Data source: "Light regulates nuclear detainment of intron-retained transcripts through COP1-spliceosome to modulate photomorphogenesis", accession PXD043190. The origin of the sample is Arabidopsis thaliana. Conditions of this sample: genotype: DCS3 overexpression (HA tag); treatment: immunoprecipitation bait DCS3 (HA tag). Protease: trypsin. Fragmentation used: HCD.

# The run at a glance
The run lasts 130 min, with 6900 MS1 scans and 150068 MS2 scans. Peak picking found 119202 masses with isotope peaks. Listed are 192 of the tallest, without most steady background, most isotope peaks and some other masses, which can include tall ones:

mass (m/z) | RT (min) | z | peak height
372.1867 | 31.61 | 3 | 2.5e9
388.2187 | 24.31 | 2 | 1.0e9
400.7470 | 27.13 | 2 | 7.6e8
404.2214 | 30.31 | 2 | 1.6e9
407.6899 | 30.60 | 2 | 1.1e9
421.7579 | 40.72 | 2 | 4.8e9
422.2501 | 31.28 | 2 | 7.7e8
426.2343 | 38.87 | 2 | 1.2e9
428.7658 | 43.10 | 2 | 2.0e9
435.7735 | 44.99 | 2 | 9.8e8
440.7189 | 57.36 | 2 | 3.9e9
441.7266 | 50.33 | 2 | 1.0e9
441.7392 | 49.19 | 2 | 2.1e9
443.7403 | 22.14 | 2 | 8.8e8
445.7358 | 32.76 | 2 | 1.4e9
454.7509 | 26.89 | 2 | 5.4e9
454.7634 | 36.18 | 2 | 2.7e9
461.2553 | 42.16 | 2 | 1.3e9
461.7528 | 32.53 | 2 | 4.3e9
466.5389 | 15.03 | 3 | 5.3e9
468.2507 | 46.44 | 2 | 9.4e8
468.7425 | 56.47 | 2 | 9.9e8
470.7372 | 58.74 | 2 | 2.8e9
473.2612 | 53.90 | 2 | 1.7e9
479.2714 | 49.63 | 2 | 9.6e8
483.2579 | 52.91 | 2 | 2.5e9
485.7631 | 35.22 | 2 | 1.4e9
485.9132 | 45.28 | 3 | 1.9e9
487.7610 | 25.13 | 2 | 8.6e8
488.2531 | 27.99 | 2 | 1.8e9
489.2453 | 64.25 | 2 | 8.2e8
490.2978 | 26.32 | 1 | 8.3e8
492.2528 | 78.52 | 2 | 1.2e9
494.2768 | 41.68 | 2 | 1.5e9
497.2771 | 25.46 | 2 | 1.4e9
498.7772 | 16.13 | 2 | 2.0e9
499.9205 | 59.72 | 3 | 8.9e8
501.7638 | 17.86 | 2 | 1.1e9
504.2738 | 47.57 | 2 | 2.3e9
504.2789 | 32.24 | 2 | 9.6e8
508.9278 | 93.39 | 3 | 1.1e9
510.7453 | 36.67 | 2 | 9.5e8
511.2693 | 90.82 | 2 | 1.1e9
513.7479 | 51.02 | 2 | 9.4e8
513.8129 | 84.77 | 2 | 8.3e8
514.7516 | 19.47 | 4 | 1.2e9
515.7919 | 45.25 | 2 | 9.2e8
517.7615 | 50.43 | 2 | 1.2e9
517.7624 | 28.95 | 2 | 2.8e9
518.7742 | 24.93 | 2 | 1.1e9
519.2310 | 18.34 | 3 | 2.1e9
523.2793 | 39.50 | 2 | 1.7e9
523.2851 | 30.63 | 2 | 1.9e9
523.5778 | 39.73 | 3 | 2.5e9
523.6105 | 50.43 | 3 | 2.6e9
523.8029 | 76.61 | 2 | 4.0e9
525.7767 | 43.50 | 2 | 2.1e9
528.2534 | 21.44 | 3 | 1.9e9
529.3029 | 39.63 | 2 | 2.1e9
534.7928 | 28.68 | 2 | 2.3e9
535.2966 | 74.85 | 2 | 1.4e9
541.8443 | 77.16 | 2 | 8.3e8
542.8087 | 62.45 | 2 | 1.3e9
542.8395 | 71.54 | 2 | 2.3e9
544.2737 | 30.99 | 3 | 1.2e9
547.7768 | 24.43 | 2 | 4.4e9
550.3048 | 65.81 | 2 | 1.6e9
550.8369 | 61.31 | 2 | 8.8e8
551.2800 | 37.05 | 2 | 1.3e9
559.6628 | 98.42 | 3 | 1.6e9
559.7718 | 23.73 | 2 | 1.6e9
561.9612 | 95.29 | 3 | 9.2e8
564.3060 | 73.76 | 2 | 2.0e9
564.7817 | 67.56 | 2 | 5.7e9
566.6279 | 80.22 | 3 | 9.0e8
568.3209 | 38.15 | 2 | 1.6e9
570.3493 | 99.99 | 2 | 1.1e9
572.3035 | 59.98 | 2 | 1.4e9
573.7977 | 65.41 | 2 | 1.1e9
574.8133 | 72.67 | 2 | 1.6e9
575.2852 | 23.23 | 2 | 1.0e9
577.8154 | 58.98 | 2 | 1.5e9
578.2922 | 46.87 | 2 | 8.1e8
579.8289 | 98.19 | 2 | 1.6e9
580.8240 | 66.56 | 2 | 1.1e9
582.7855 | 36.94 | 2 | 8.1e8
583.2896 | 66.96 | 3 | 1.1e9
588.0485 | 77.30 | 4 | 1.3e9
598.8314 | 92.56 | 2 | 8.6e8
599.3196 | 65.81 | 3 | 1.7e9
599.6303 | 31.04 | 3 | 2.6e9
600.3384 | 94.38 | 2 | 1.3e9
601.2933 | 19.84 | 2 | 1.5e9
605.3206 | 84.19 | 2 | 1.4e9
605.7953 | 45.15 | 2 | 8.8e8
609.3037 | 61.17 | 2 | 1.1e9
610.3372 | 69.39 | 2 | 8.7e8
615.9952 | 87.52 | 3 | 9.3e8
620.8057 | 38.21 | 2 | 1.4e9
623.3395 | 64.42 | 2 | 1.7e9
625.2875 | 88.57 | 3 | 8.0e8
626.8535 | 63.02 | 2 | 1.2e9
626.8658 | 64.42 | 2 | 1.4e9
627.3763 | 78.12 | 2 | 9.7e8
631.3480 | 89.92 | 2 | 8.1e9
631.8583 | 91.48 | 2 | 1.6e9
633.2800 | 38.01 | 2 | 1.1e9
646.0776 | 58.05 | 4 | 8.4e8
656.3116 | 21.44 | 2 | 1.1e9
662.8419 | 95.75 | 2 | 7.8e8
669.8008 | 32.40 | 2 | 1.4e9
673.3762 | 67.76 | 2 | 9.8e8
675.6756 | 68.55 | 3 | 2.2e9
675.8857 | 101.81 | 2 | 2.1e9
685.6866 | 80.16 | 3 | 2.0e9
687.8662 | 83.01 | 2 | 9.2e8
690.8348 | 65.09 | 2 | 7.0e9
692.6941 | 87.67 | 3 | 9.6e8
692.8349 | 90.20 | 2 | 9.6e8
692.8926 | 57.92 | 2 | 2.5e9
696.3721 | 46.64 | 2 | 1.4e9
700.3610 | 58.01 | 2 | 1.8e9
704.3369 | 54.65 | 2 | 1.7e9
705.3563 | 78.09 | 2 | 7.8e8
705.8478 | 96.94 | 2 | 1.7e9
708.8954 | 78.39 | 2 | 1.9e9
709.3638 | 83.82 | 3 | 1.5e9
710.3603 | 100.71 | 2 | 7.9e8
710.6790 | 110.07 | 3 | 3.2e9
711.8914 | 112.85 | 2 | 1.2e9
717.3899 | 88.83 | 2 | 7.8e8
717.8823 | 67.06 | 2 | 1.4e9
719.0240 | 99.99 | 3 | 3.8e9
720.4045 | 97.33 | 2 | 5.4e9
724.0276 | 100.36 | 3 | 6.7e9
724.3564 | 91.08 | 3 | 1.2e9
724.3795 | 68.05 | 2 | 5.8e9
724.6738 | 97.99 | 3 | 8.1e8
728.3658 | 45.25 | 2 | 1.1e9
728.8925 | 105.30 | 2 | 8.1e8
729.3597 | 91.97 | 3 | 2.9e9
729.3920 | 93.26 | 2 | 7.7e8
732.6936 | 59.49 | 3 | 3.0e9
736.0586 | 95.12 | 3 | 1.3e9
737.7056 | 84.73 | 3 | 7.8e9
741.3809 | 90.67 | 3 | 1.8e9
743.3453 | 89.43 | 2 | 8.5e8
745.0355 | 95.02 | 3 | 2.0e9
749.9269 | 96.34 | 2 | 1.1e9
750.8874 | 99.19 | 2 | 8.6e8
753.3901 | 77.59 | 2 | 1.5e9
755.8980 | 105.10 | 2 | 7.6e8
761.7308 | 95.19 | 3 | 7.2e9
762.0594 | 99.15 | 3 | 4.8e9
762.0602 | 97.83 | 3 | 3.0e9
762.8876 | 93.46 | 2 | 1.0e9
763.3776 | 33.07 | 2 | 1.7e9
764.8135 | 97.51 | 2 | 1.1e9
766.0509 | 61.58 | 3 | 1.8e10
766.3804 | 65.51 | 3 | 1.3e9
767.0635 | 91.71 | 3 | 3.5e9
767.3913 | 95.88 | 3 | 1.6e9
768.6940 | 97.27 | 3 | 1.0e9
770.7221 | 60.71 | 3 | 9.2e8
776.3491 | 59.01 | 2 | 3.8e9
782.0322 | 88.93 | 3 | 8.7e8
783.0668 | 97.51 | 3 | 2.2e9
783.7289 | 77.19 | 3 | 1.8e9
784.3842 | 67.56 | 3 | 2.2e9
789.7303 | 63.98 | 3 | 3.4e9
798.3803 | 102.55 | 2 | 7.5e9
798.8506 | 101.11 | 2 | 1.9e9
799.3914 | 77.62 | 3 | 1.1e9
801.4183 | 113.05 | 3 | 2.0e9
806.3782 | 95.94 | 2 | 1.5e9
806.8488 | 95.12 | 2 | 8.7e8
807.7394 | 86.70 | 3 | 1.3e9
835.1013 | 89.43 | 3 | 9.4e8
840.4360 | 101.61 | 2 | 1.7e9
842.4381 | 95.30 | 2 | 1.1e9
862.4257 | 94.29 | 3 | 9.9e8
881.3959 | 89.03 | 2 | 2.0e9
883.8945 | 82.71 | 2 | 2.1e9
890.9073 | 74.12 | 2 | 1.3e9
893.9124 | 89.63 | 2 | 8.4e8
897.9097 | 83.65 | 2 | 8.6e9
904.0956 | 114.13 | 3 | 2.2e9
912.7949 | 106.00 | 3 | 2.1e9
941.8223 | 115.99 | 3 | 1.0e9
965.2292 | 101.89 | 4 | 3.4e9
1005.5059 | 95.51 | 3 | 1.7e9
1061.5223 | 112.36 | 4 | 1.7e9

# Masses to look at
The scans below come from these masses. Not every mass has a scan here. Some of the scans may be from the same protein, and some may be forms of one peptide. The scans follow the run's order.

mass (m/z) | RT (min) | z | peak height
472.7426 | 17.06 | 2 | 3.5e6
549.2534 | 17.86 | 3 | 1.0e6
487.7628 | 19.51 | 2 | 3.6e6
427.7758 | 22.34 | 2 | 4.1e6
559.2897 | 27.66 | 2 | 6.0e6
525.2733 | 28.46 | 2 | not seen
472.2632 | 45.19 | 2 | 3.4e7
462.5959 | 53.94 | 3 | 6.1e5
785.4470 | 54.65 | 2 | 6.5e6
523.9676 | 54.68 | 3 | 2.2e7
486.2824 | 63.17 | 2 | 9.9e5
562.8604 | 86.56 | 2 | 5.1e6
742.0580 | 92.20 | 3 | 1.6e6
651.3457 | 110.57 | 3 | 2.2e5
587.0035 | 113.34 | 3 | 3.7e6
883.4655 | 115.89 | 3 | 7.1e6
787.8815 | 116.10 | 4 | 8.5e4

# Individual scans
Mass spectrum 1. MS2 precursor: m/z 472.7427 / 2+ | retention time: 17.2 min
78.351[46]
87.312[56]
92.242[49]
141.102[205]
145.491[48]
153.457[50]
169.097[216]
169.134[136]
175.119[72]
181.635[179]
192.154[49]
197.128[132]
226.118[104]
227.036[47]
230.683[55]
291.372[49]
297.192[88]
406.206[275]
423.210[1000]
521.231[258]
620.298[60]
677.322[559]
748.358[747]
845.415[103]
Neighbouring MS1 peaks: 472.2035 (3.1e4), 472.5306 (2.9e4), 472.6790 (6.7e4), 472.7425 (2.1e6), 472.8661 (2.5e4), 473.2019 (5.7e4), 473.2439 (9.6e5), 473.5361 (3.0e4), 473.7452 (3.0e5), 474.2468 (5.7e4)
Interpreted peaks: 175.119 y1; 406.206 y4; 521.231 y5; 620.298 y6; 677.322 y7; 748.358 y8; 845.415 y9; 423.210 y9++; 197.128 b2; 169.134 a2; 141.102 internal PA-CO; 169.097 internal PA; 226.118 internal PAG
Rank 1: VPAGVDSGSR
Reliability: confident
Protein: Uncharacterized protein (C24_LOCUS20762, A0A5S9Y0X2)

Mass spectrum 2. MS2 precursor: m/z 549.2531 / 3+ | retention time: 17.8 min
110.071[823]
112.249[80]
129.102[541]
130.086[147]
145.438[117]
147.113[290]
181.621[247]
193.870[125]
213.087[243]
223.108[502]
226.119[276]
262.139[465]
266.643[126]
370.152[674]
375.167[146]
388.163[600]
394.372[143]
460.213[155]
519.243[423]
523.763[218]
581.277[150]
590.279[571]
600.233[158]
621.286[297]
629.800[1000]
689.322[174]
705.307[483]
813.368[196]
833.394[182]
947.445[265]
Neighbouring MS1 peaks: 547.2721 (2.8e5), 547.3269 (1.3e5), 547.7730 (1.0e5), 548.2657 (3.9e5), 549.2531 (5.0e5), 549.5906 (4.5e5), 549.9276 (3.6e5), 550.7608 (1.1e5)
Interpreted peaks: 147.113 y1; 262.139 y2; 519.243 y5; 590.279 y6; 705.307 y7; 833.394 y8; 947.445 y9; 523.763 y10++; 581.277 y11++; 629.800 y12++; 388.163 b3; 129.102 y1-H2O; 130.086 y1-NH3; 621.286 y12-NH3++; 689.322 y13-H2O++; 370.152 b3-H2O; 223.108 a2; 213.087 internal PD; 110.071 imm(H)
Rank 1: SYHPDVNKDAGAEDK
Reliability: confident
Protein: Uncharacterized protein (C24_LOCUS20762, A0A5S9Y0X2)

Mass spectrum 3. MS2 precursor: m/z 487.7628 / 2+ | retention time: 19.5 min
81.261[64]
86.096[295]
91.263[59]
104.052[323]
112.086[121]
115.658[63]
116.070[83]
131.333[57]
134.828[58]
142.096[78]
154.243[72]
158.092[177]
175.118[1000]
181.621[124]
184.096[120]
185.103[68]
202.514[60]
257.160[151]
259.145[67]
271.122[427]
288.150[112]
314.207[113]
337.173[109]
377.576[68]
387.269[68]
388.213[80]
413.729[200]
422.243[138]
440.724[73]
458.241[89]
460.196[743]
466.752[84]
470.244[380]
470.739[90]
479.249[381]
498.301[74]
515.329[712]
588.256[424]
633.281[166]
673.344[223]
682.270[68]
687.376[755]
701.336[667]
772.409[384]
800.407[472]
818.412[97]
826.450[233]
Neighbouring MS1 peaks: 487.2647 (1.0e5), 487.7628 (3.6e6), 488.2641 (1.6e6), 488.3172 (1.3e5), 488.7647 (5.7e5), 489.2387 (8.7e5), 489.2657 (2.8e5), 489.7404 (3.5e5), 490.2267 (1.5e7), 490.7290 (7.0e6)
Interpreted peaks: 175.118 y1; 387.269 y3; 515.329 y4; 687.376 y6; 422.243 y7++; 288.150 b2; 460.196 b4; 588.256 b5; 701.336 b6; 800.407 b7; 158.092 y1-NH3; 257.160 y2-NH3; 498.301 y4-NH3; 826.450 y7-NH3; 413.729 y7-NH3++; 271.122 b2-NH3; 673.344 a6; 772.409 a7; 479.249 prec-NH3++; 86.096 imm(L/I); 104.052 imm(M); 112.086 imm(R-NH3)
Rank 1: MRGDQLVR
Reliability: confident
Protein: Uncharacterized protein (C24_LOCUS20762, A0A5S9Y0X2)

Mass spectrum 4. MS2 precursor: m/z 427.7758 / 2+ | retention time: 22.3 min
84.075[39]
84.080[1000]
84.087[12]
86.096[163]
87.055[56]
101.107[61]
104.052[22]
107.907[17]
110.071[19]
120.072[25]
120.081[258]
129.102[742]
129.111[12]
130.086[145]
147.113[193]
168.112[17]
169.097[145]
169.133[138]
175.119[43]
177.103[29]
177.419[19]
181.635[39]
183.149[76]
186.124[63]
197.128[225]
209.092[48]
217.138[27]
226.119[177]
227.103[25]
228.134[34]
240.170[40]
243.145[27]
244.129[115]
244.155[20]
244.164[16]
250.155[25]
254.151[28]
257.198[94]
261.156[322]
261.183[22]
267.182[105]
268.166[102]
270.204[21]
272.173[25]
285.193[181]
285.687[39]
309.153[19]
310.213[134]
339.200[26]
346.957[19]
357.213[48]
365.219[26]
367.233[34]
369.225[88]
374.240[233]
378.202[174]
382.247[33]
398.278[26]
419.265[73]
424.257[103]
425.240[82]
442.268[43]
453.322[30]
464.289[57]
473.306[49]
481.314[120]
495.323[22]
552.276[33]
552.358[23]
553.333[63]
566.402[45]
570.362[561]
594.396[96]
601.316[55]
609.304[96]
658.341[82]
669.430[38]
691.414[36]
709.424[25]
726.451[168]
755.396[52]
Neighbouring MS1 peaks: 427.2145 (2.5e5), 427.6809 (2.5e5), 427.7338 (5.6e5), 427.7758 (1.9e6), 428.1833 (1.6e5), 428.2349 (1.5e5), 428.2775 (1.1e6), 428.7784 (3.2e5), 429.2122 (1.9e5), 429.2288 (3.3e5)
Interpreted peaks: 147.113 y1; 261.156 y2; 374.240 y3; 473.306 y4; 570.362 y5; 285.687 y5++; 669.430 y6; 726.451 y7; 186.124 b2; 285.193 b3; 382.247 b4; 481.314 b5; 594.396 b6; 129.102 y1-H2O; 130.086 y1-NH3; 243.145 y2-H2O; 244.129 y2-NH3; 357.213 y3-NH3; 553.333 y5-NH3; 709.424 y7-NH3; 168.112 b2-H2O; 169.097 b2-NH3; 267.182 b3-H2O; 268.166 b3-NH3; 365.219 b4-NH3; 464.289 b5-NH3; 691.414 b7-NH3; 101.107 a1; 257.198 a3; 453.322 a5; 566.402 a6; 419.265 prec-NH3++; 169.133 internal VP-CO; 197.128 internal VP; 228.134 internal LN; 254.151 internal GVP; 310.213 internal PVL; 424.257 internal PVLN; 84.080 imm(K-NH3); 86.096 imm(L/I); 87.055 imm(N)
Rank 1: KGVPVLNK
Reliability: confident
Protein: Uncharacterized protein (C24_LOCUS20762, A0A5S9Y0X2)

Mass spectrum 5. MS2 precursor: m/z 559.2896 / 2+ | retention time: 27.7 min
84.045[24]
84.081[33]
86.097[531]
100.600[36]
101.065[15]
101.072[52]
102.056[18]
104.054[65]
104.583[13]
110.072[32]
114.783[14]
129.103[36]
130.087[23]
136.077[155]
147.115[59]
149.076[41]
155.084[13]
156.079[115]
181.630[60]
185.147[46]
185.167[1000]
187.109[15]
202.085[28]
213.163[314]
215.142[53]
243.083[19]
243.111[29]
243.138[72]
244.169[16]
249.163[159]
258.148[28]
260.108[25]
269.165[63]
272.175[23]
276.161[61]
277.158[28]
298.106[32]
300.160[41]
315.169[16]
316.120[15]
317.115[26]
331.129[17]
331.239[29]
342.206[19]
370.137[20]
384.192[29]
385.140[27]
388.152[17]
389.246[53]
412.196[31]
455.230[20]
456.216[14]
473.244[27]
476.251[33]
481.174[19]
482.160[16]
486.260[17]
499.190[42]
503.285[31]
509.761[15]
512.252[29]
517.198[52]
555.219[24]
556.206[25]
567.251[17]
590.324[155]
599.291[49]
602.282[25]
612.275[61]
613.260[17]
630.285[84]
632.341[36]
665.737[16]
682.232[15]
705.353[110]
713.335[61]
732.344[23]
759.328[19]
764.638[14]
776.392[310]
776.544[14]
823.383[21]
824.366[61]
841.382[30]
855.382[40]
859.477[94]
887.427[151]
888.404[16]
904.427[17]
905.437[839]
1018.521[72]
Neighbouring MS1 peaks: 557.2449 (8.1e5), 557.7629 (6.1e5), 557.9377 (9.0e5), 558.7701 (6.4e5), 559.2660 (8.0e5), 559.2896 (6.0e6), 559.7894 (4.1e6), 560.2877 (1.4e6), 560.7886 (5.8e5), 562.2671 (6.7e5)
Interpreted peaks: 147.115 y1; 276.161 y2; 389.246 y3; 590.324 y5; 705.353 y6; 776.392 y7; 905.437 y8; 1018.521 y9; 509.761 y9++; 213.163 b2; 342.206 b3; 129.103 y1-H2O; 130.087 y1-NH3; 258.148 y2-H2O; 486.260 y4-NH3; 887.427 y8-H2O; 888.404 y8-NH3; 185.167 a2; 202.085 internal SN; 215.142 internal IE-CO; 243.138 internal IE; 298.106 internal EAD-H2O; 315.169 internal SNI; 316.120 internal EAD; 317.115 internal DSN; 388.152 internal ADSN; 84.045 imm(E-H2O); 84.081 imm(K-NH3); 86.097 imm(L/I); 102.056 imm(E)
Rank 1: VIEADSNIEK
Reliability: confident
Protein: Uncharacterized protein At2g22400 (At2g22400, Q9SJZ4)

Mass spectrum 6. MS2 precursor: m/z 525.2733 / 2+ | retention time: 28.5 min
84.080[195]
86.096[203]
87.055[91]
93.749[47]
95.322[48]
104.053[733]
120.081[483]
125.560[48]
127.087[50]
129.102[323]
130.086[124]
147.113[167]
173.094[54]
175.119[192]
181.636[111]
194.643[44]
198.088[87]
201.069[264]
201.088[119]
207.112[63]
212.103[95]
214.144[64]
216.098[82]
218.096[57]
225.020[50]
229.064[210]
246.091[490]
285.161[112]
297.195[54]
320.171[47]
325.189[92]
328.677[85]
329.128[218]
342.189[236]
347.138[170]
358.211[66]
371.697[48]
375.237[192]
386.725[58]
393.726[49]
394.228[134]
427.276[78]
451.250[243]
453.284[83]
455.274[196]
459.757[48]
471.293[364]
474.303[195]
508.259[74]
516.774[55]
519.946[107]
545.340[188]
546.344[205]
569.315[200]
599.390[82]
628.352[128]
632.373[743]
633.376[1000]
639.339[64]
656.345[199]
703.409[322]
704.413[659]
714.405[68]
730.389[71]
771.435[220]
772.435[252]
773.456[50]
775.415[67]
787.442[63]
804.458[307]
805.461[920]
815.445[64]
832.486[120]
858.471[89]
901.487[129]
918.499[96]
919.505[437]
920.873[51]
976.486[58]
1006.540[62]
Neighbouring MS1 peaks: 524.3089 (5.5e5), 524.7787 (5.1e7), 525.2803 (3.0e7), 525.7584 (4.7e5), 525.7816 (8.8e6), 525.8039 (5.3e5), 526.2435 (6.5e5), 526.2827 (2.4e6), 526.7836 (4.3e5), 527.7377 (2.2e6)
Interpreted peaks: 175.119 y1; 375.237 y3; 474.303 y4; 545.340 y5; 632.373 y6; 703.409 y7; 804.458 y8; 918.499 y9; 459.757 y9++; 246.091 b2; 347.138 b3; 358.211 y3-NH3; 393.726 y8-H2O++; 229.064 b2-NH3; 329.128 b3-H2O; 218.096 a2; 87.055 imm(N); 104.053 imm(M)
Rank 1: MNTASAVTVR
Reliability: confident
Protein: Large ribosomal subunit protein eL43y (RPL37AC, Q8RXU5) (or a close relative)

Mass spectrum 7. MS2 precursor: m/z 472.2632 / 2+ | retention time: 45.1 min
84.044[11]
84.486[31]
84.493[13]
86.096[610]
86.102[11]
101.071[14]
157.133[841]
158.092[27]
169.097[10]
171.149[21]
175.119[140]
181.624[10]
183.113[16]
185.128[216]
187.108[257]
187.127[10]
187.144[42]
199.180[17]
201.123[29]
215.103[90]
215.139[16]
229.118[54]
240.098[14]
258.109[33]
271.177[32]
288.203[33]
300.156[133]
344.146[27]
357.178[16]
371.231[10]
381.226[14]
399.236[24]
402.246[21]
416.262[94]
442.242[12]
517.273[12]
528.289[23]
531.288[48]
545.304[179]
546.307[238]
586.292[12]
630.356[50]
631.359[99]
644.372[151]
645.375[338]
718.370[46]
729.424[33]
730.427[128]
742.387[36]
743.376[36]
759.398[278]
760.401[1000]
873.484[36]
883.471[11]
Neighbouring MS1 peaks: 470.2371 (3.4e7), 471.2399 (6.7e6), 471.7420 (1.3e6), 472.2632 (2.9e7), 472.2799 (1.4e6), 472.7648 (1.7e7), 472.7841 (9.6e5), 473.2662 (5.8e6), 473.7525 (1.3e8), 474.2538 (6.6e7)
Interpreted peaks: 175.119 y1; 288.203 y2; 402.246 y3; 531.288 y4; 630.356 y5; 729.424 y6; 215.103 b2; 158.092 y1-NH3; 271.177 y2-NH3; 187.108 a2; 357.178 internal ENL; 84.044 imm(E-H2O); 86.096 imm(L/I)
Rank 1: DVVVENLR
Reliability: confident
Protein: Vacuolar-sorting receptor 3 (VSR3, O80977) (or a close relative)

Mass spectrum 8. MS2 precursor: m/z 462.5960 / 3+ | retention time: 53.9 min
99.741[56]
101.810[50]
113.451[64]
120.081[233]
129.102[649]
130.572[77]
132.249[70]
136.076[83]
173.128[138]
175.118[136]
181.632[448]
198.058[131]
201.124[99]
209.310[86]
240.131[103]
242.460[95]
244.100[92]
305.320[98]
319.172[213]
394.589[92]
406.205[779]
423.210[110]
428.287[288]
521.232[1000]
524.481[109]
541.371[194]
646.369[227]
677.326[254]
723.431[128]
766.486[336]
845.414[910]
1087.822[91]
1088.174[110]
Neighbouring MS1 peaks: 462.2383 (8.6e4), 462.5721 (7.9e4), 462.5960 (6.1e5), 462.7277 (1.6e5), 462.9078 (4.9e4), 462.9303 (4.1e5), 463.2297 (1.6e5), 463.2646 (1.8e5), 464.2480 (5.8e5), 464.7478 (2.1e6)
Against scan 1, the neutral mass is about 441.30 Da heavier. The peaks in common include that scan's y1, y4, y5, y7, y9 and y9++.
Interpreted peaks: 175.118 y1; 319.172 y3; 406.205 y4; 521.232 y5; 677.326 y7; 845.414 y9; 423.210 y9++; 201.124 b2; 541.371 b5; 766.486 b8; 173.128 a2; 428.287 internal SLKV
Rank 1: ISLKVPAGVDSGSR
Reliability: confident
Protein: Uncharacterized protein (C24_LOCUS20762, A0A5S9Y0X2)

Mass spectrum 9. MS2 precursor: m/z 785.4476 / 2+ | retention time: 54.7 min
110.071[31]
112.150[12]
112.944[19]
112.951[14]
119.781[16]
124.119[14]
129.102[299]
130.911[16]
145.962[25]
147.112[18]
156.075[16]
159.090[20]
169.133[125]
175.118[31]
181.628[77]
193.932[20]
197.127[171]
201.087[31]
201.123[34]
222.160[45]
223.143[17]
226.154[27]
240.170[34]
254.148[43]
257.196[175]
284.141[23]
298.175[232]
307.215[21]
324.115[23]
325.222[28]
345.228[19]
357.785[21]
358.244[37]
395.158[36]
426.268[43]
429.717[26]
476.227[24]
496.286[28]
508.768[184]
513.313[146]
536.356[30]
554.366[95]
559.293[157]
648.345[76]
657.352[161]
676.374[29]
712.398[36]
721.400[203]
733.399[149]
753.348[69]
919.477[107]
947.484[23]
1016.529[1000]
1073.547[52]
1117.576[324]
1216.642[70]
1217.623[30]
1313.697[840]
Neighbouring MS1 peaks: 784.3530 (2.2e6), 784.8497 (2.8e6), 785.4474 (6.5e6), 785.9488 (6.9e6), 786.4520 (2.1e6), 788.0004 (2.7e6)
Interpreted peaks: 175.118 y1; 345.228 y3; 513.313 y5; 676.374 y6; 733.399 y7; 919.477 y8; 1016.529 y9; 508.768 y9++; 1117.576 y10; 559.293 y10++; 1216.642 y11; 1313.697 y12; 657.352 y12++; 721.400 y13++; 257.196 b2; 554.366 b5; 496.286 y5-NH3; 648.345 y12-H2O++; 712.398 y13-H2O++; 240.170 b2-NH3; 536.356 b5-H2O; 169.133 internal PV-CO; 197.127 internal PV; 201.123 internal VT; 226.154 internal KP; 284.141 internal PW; 298.175 internal PVT; 325.222 internal KPV; 426.268 internal KPVT; 159.090 imm(W)
Rank 1: KKPVTPWGYPALGR
Reliability: confident
Protein: Large ribosomal subunit protein uL2cz/uL2cy (rpl2-A, P56791)

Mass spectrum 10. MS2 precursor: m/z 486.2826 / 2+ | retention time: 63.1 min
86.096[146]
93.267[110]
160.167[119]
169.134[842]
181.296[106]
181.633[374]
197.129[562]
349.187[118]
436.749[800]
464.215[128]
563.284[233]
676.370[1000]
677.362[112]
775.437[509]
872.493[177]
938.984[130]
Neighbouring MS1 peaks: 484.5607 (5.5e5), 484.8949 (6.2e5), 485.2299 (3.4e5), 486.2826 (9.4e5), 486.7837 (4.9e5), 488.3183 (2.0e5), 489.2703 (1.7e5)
Interpreted peaks: 349.187 y3; 464.215 y4; 563.284 y5; 676.370 y6; 775.437 y7; 872.493 y8; 436.749 y8++; 197.129 b2; 169.134 a2; 86.096 imm(L/I)
Rank 1: VPVLVDAMK
Reliability: confident
Protein: Pentatricopeptide repeat-containing protein At1g02370, mitochondrial (At1g02370, Q9FZ24)

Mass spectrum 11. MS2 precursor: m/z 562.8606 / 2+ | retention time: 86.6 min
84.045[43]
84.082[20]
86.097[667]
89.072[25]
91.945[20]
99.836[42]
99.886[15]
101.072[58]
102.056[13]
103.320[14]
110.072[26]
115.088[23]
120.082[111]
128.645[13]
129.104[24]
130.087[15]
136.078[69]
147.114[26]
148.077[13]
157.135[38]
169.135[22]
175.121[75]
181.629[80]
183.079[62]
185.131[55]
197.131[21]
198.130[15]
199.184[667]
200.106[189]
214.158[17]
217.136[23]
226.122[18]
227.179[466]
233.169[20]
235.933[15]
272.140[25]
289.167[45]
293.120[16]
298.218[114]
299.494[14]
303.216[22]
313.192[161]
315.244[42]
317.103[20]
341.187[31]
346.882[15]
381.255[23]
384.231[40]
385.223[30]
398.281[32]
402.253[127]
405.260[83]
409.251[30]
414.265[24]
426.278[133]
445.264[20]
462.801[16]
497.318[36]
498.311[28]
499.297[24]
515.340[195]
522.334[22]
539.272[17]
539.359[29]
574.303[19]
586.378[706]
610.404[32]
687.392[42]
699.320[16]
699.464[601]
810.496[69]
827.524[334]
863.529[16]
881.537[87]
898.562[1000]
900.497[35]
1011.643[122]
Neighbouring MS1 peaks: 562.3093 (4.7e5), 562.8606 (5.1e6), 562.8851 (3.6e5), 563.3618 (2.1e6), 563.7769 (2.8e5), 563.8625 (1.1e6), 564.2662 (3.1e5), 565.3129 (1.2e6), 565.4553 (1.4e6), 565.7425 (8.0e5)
Interpreted peaks: 175.121 y1; 289.167 y2; 402.253 y3; 515.340 y4; 586.378 y5; 699.464 y6; 827.524 y7; 414.265 y7++; 898.562 y8; 1011.643 y9; 227.179 b2; 298.218 b3; 426.278 b4; 539.359 b5; 610.404 b6; 272.140 y2-NH3; 385.223 y3-NH3; 498.311 y4-NH3; 810.496 y7-NH3; 881.537 y8-NH3; 409.251 b4-NH3; 522.334 b5-NH3; 199.184 a2; 398.281 a4; 157.135 internal LA-CO; 185.131 internal LA; 200.106 internal AQ; 313.192 internal LAQ; 384.231 internal AQIA; 84.045 imm(Q-NH3); 86.097 imm(L/I); 101.072 imm(Q)
Rank 1: ILAQIALLNR
Reliability: confident
Protein: Large ribosomal subunit protein bL20c (rpl20, P56794)

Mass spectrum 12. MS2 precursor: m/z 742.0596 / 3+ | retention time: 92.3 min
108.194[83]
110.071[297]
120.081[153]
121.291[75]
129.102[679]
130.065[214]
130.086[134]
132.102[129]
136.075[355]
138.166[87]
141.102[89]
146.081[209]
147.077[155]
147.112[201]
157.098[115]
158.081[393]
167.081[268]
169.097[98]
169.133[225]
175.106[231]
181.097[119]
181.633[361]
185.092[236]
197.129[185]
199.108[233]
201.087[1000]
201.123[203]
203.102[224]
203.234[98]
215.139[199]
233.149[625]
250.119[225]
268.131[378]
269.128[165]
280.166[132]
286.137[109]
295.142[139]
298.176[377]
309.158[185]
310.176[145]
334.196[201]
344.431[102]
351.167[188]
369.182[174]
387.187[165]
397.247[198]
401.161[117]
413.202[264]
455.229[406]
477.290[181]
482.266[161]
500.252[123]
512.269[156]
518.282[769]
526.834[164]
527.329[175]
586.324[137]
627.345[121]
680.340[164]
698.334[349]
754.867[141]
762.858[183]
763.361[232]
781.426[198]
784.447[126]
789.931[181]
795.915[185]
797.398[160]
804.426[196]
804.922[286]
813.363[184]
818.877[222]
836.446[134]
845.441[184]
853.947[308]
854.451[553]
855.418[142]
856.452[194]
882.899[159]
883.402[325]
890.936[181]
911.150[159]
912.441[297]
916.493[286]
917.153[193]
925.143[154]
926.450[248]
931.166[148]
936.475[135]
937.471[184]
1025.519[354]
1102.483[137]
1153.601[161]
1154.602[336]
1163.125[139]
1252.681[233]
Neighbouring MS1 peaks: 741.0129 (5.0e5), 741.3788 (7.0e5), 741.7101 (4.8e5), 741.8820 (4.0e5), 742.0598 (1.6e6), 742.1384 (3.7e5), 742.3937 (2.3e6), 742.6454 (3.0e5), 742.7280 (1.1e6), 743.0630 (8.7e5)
Interpreted peaks: 132.102 y1; 233.149 y2; 334.196 y3; 518.282 y5; 197.129 b2; 298.176 b3; 397.247 b4; 512.269 b5; 698.334 b7; 797.398 b8; 912.441 b9; 1025.519 b10; 1153.601 b11; 1252.681 b12; 789.931 b16++; 853.947 b17++; 215.139 y2-H2O; 280.166 b3-H2O; 845.441 b17-NH3++; 937.471 b19-NH3++; 169.133 a2; 387.187 internal PSTT; 413.202 internal PTVD; 455.229 internal PAGTQ; 854.451 b17++ isotope
Rank 1: VPTVDGEVDLKVPAGTQPSTTL
Reliability: confident
Protein: Uncharacterized protein (C24_LOCUS20762, A0A5S9Y0X2)

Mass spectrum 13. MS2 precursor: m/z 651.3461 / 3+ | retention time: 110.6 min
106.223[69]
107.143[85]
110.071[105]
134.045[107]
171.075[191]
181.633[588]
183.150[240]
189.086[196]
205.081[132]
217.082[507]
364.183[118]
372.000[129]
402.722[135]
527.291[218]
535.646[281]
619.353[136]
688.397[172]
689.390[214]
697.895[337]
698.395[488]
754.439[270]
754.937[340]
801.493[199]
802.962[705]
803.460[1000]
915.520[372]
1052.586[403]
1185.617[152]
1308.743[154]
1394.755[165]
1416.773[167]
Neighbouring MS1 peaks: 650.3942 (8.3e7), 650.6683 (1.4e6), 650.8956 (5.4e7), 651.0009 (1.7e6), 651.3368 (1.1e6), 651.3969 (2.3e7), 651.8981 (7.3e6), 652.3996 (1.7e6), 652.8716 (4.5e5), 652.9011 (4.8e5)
Interpreted peaks: 688.397 y6; 801.493 y7; 915.520 y8; 1052.586 y9; 1394.755 y13; 697.895 y13++; 754.439 y14++; 802.962 y15++; 535.646 y15+++; 217.082 b2; 689.390 y13-NH3++; 189.086 a2; 110.071 imm(H); 698.395 y13++ isotope; 754.937 y14++ isotope; 803.460 y15++ isotope
Rank 1: TDMPLGTAIHNIEITLGR
Reliability: probable
Protein: Large ribosomal subunit protein uL2cz/uL2cy (rpl2-A, P56791)

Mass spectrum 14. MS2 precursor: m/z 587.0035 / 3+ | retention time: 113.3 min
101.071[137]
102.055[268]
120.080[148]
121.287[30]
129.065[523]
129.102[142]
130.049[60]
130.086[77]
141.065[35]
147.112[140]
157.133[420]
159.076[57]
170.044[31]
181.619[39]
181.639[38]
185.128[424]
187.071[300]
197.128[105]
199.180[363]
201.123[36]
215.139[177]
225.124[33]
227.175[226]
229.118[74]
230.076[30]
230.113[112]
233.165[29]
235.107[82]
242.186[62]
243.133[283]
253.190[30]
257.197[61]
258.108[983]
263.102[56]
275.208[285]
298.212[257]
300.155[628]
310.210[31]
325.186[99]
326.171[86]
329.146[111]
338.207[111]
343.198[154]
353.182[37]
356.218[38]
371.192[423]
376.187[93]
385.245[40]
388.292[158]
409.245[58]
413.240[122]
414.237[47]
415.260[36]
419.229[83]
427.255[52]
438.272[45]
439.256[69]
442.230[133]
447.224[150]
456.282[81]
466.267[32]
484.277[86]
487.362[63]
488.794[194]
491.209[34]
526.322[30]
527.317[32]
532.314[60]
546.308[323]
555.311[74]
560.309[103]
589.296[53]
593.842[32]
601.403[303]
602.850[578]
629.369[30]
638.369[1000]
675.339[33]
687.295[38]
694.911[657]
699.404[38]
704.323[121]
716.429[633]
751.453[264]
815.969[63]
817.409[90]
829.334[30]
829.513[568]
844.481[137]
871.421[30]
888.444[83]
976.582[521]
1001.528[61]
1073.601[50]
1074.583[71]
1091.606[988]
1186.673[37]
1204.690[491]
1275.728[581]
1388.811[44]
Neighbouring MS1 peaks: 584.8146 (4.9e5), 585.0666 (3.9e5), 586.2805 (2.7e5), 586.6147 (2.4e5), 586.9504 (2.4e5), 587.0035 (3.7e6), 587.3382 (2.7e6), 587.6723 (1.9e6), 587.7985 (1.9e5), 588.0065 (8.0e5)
Interpreted peaks: 147.112 y1; 275.208 y2; 388.292 y3; 487.362 y4; 601.403 y5; 716.429 y6; 829.513 y7; 415.260 y7++; 976.582 y8; 488.794 y8++; 1091.606 y9; 546.308 y9++; 1204.690 y10; 602.850 y10++; 1275.728 y11; 638.369 y11++; 1388.811 y12; 694.911 y12++; 751.453 y13++; 815.969 y14++; 844.481 y15++; 129.065 b2; 258.108 b3; 371.192 b4; 484.277 b5; 555.311 b6; 129.102 y1-H2O; 130.086 y1-NH3; 257.197 y2-H2O; 699.404 y6-NH3; 1073.601 y9-H2O; 1074.583 y9-NH3; 1186.673 y10-H2O; 593.842 y10-H2O++; 629.369 y11-H2O++; 353.182 b4-H2O; 466.267 b5-H2O; 101.071 a2; 230.113 a3; 343.198 a4; 456.282 a5; 527.317 a6; 157.133 internal IA-CO; 159.076 internal GE-CO; 185.128 internal IA; 187.071 internal GE; 199.180 internal LI-CO; 201.123 internal LD-CO; 215.139 internal EL-CO; 225.124 internal EL-H2O; 227.175 internal LI; 229.118 internal LD; 230.076 internal DN; 235.107 internal DF-CO; 242.186 internal IK; 243.133 internal EL; 263.102 internal DF; 298.212 internal LIA; 300.155 internal GEL; 329.146 internal DNV; 338.207 internal ELI-H2O; 356.218 internal ELI; 376.187 internal LDF; 413.240 internal GELI; 427.255 internal ELIA; 442.230 internal IDNV; 447.224 internal ALDF; 491.209 internal DFID; 102.055 imm(E); 120.080 imm(F)
Rank 1: AGELIALDFIDNVIKK
Reliability: confident
Protein: Phosphoethanolamine N-methyltransferase 1 (NMT1, Q9FR44)

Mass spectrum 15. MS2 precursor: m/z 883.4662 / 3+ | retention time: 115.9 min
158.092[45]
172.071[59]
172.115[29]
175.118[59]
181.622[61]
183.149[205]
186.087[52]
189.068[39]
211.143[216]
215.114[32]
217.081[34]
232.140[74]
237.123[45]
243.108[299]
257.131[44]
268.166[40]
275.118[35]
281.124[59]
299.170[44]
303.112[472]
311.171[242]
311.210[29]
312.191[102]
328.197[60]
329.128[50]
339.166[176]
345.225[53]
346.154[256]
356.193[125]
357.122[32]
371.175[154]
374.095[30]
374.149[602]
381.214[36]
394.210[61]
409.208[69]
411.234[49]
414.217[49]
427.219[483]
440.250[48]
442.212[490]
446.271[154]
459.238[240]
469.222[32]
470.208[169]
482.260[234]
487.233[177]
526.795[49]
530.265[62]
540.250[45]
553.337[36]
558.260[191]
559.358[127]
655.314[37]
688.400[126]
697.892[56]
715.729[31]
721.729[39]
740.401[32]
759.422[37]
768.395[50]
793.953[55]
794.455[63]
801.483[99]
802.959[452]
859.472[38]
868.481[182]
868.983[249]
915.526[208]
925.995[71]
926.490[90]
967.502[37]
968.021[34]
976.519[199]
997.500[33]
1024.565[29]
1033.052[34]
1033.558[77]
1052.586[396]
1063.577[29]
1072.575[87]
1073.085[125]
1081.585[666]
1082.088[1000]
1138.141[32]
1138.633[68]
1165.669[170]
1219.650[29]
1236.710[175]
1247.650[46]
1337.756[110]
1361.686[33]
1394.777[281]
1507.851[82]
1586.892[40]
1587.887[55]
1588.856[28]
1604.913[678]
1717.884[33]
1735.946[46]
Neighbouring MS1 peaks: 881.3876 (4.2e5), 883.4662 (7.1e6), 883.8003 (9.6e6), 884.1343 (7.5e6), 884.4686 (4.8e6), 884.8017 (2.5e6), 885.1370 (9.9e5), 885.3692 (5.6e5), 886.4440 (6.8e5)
Relative to scan 13, this peptide measures about 696.36 Da heavier. Recurring here: that scan's y6, y7, y8, y9, y13, y13++ and y15++.
Interpreted peaks: 175.118 y1; 232.140 y2; 345.225 y3; 446.271 y4; 559.358 y5; 688.400 y6; 801.483 y7; 915.526 y8; 1052.586 y9; 526.795 y9++; 1165.669 y10; 1236.710 y11; 1337.756 y12; 1394.777 y13; 697.892 y13++; 1507.851 y14; 1604.913 y15; 802.959 y15++; 1735.946 y16; 868.481 y16++; 925.995 y17++; 976.519 y18++; 1033.052 y19++; 1081.585 y20++; 189.068 b2; 303.112 b3; 374.149 b4; 487.233 b5; 158.092 y1-NH3; 215.114 y2-NH3; 328.197 y3-NH3; 1586.892 y15-H2O; 1587.887 y15-NH3; 793.953 y15-H2O++; 794.455 y15-NH3++; 859.472 y16-H2O++; 1072.575 y20-H2O++; 357.122 b4-NH3; 469.222 b5-H2O; 470.208 b5-NH3; 275.118 a3; 346.154 a4; 459.238 a5; 172.071 internal GN; 183.149 internal LP-CO; 186.087 internal NA; 211.143 internal LP; 217.081 internal TD; 243.108 internal GNA; 268.166 internal PLG; 299.170 internal NAL; 312.191 internal PLT; 356.193 internal GNAL; 427.219 internal PLTD; 440.250 internal PLGTA; 553.337 internal PLGTAI; 558.260 internal PLTDM; 655.314 internal PLTDMP; 868.983 y16++ isotope; 926.490 y17++ isotope; 1033.558 y19++ isotope; 1073.085 y20-H2O++ isotope; 1082.088 y20++ isotope
Rank 1: MGNALPLTDMPLGTAIHNIEITLGR
Reliability: confident
Protein: Large ribosomal subunit protein uL2cz/uL2cy (rpl2-A, P56791)

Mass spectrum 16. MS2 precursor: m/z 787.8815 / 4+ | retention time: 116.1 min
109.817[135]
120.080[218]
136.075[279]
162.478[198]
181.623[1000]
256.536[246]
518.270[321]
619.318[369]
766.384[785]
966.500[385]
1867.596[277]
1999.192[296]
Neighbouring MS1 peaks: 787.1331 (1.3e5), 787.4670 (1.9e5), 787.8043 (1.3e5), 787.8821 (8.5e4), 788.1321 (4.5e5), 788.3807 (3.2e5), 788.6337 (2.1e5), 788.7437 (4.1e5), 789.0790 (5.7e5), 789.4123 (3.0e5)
Interpreted peaks: 518.270 y5; 619.318 y6; 766.384 y7; 966.500 y9; 120.080 imm(F); 136.075 imm(Y)
Rank 1: AATESFTDYREDIGEILGDVSIFTASGQR
Reliability: possible
Protein: Thioredoxin superfamily protein (At5g65840, Q8L5Y8), if the peptide is right

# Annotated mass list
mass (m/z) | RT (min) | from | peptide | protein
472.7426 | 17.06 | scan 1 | VPAGVDSGSR | Uncharacterized protein (A0A5S9Y0X2)
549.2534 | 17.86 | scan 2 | SYHPDVNKDAGAEDK | Uncharacterized protein (A0A5S9Y0X2)
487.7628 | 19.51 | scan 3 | MRGDQLVR | Uncharacterized protein (A0A5S9Y0X2)
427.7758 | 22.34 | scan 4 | KGVPVLNK | Uncharacterized protein (A0A5S9Y0X2)
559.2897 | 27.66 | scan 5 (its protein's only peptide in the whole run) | VIEADSNIEK | Uncharacterized protein At2g22400 (Q9SJZ4) (rests on one peptide)
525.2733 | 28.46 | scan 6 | MNTASAVTVR | RPL37AC (or a close relative)
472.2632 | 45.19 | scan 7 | DVVVENLR | VSR3 (or a close relative)
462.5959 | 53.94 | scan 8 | ISLKVPAGVDSGSR | Uncharacterized protein (A0A5S9Y0X2)
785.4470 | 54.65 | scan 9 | KKPVTPWGYPALGR | rpl2-A
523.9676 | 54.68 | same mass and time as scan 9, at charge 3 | KKPVTPWGYPALGR | rpl2-A
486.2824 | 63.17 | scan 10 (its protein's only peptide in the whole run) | VPVLVDAMK | At1g02370 (rests on one peptide)
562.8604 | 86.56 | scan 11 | ILAQIALLNR | rpl20
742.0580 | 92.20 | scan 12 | VPTVDGEVDLKVPAGTQPSTTL | Uncharacterized protein (A0A5S9Y0X2)
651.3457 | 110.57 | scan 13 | TDMPLGTAIHNIEITLGR | rpl2-A
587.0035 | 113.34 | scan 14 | AGELIALDFIDNVIKK | NMT1
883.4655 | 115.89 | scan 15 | MGNALPLTDMPLGTAIHNIEITLGR | rpl2-A
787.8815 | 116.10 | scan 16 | AATESFTDYREDIGEILGDVSIFTASGQR (uncertain) | Thioredoxin superfamily protein (Q8L5Y8), if the peptide is right

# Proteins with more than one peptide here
- Scans 1, 2, 3, 4, 8 and 12: 6 peptides of Uncharacterized protein (C24_LOCUS20762, A0A5S9Y0X2). These scans cover residues 130-144, 320-333, 390-411, 416-423 and 426-433 of its 466 residues.
- Scans 9, 13 and 15: 3 peptides of Large ribosomal subunit protein uL2cz/uL2cy (rpl2-A, P56791). These scans cover residues 124-148 and 242-255 of its 274 residues.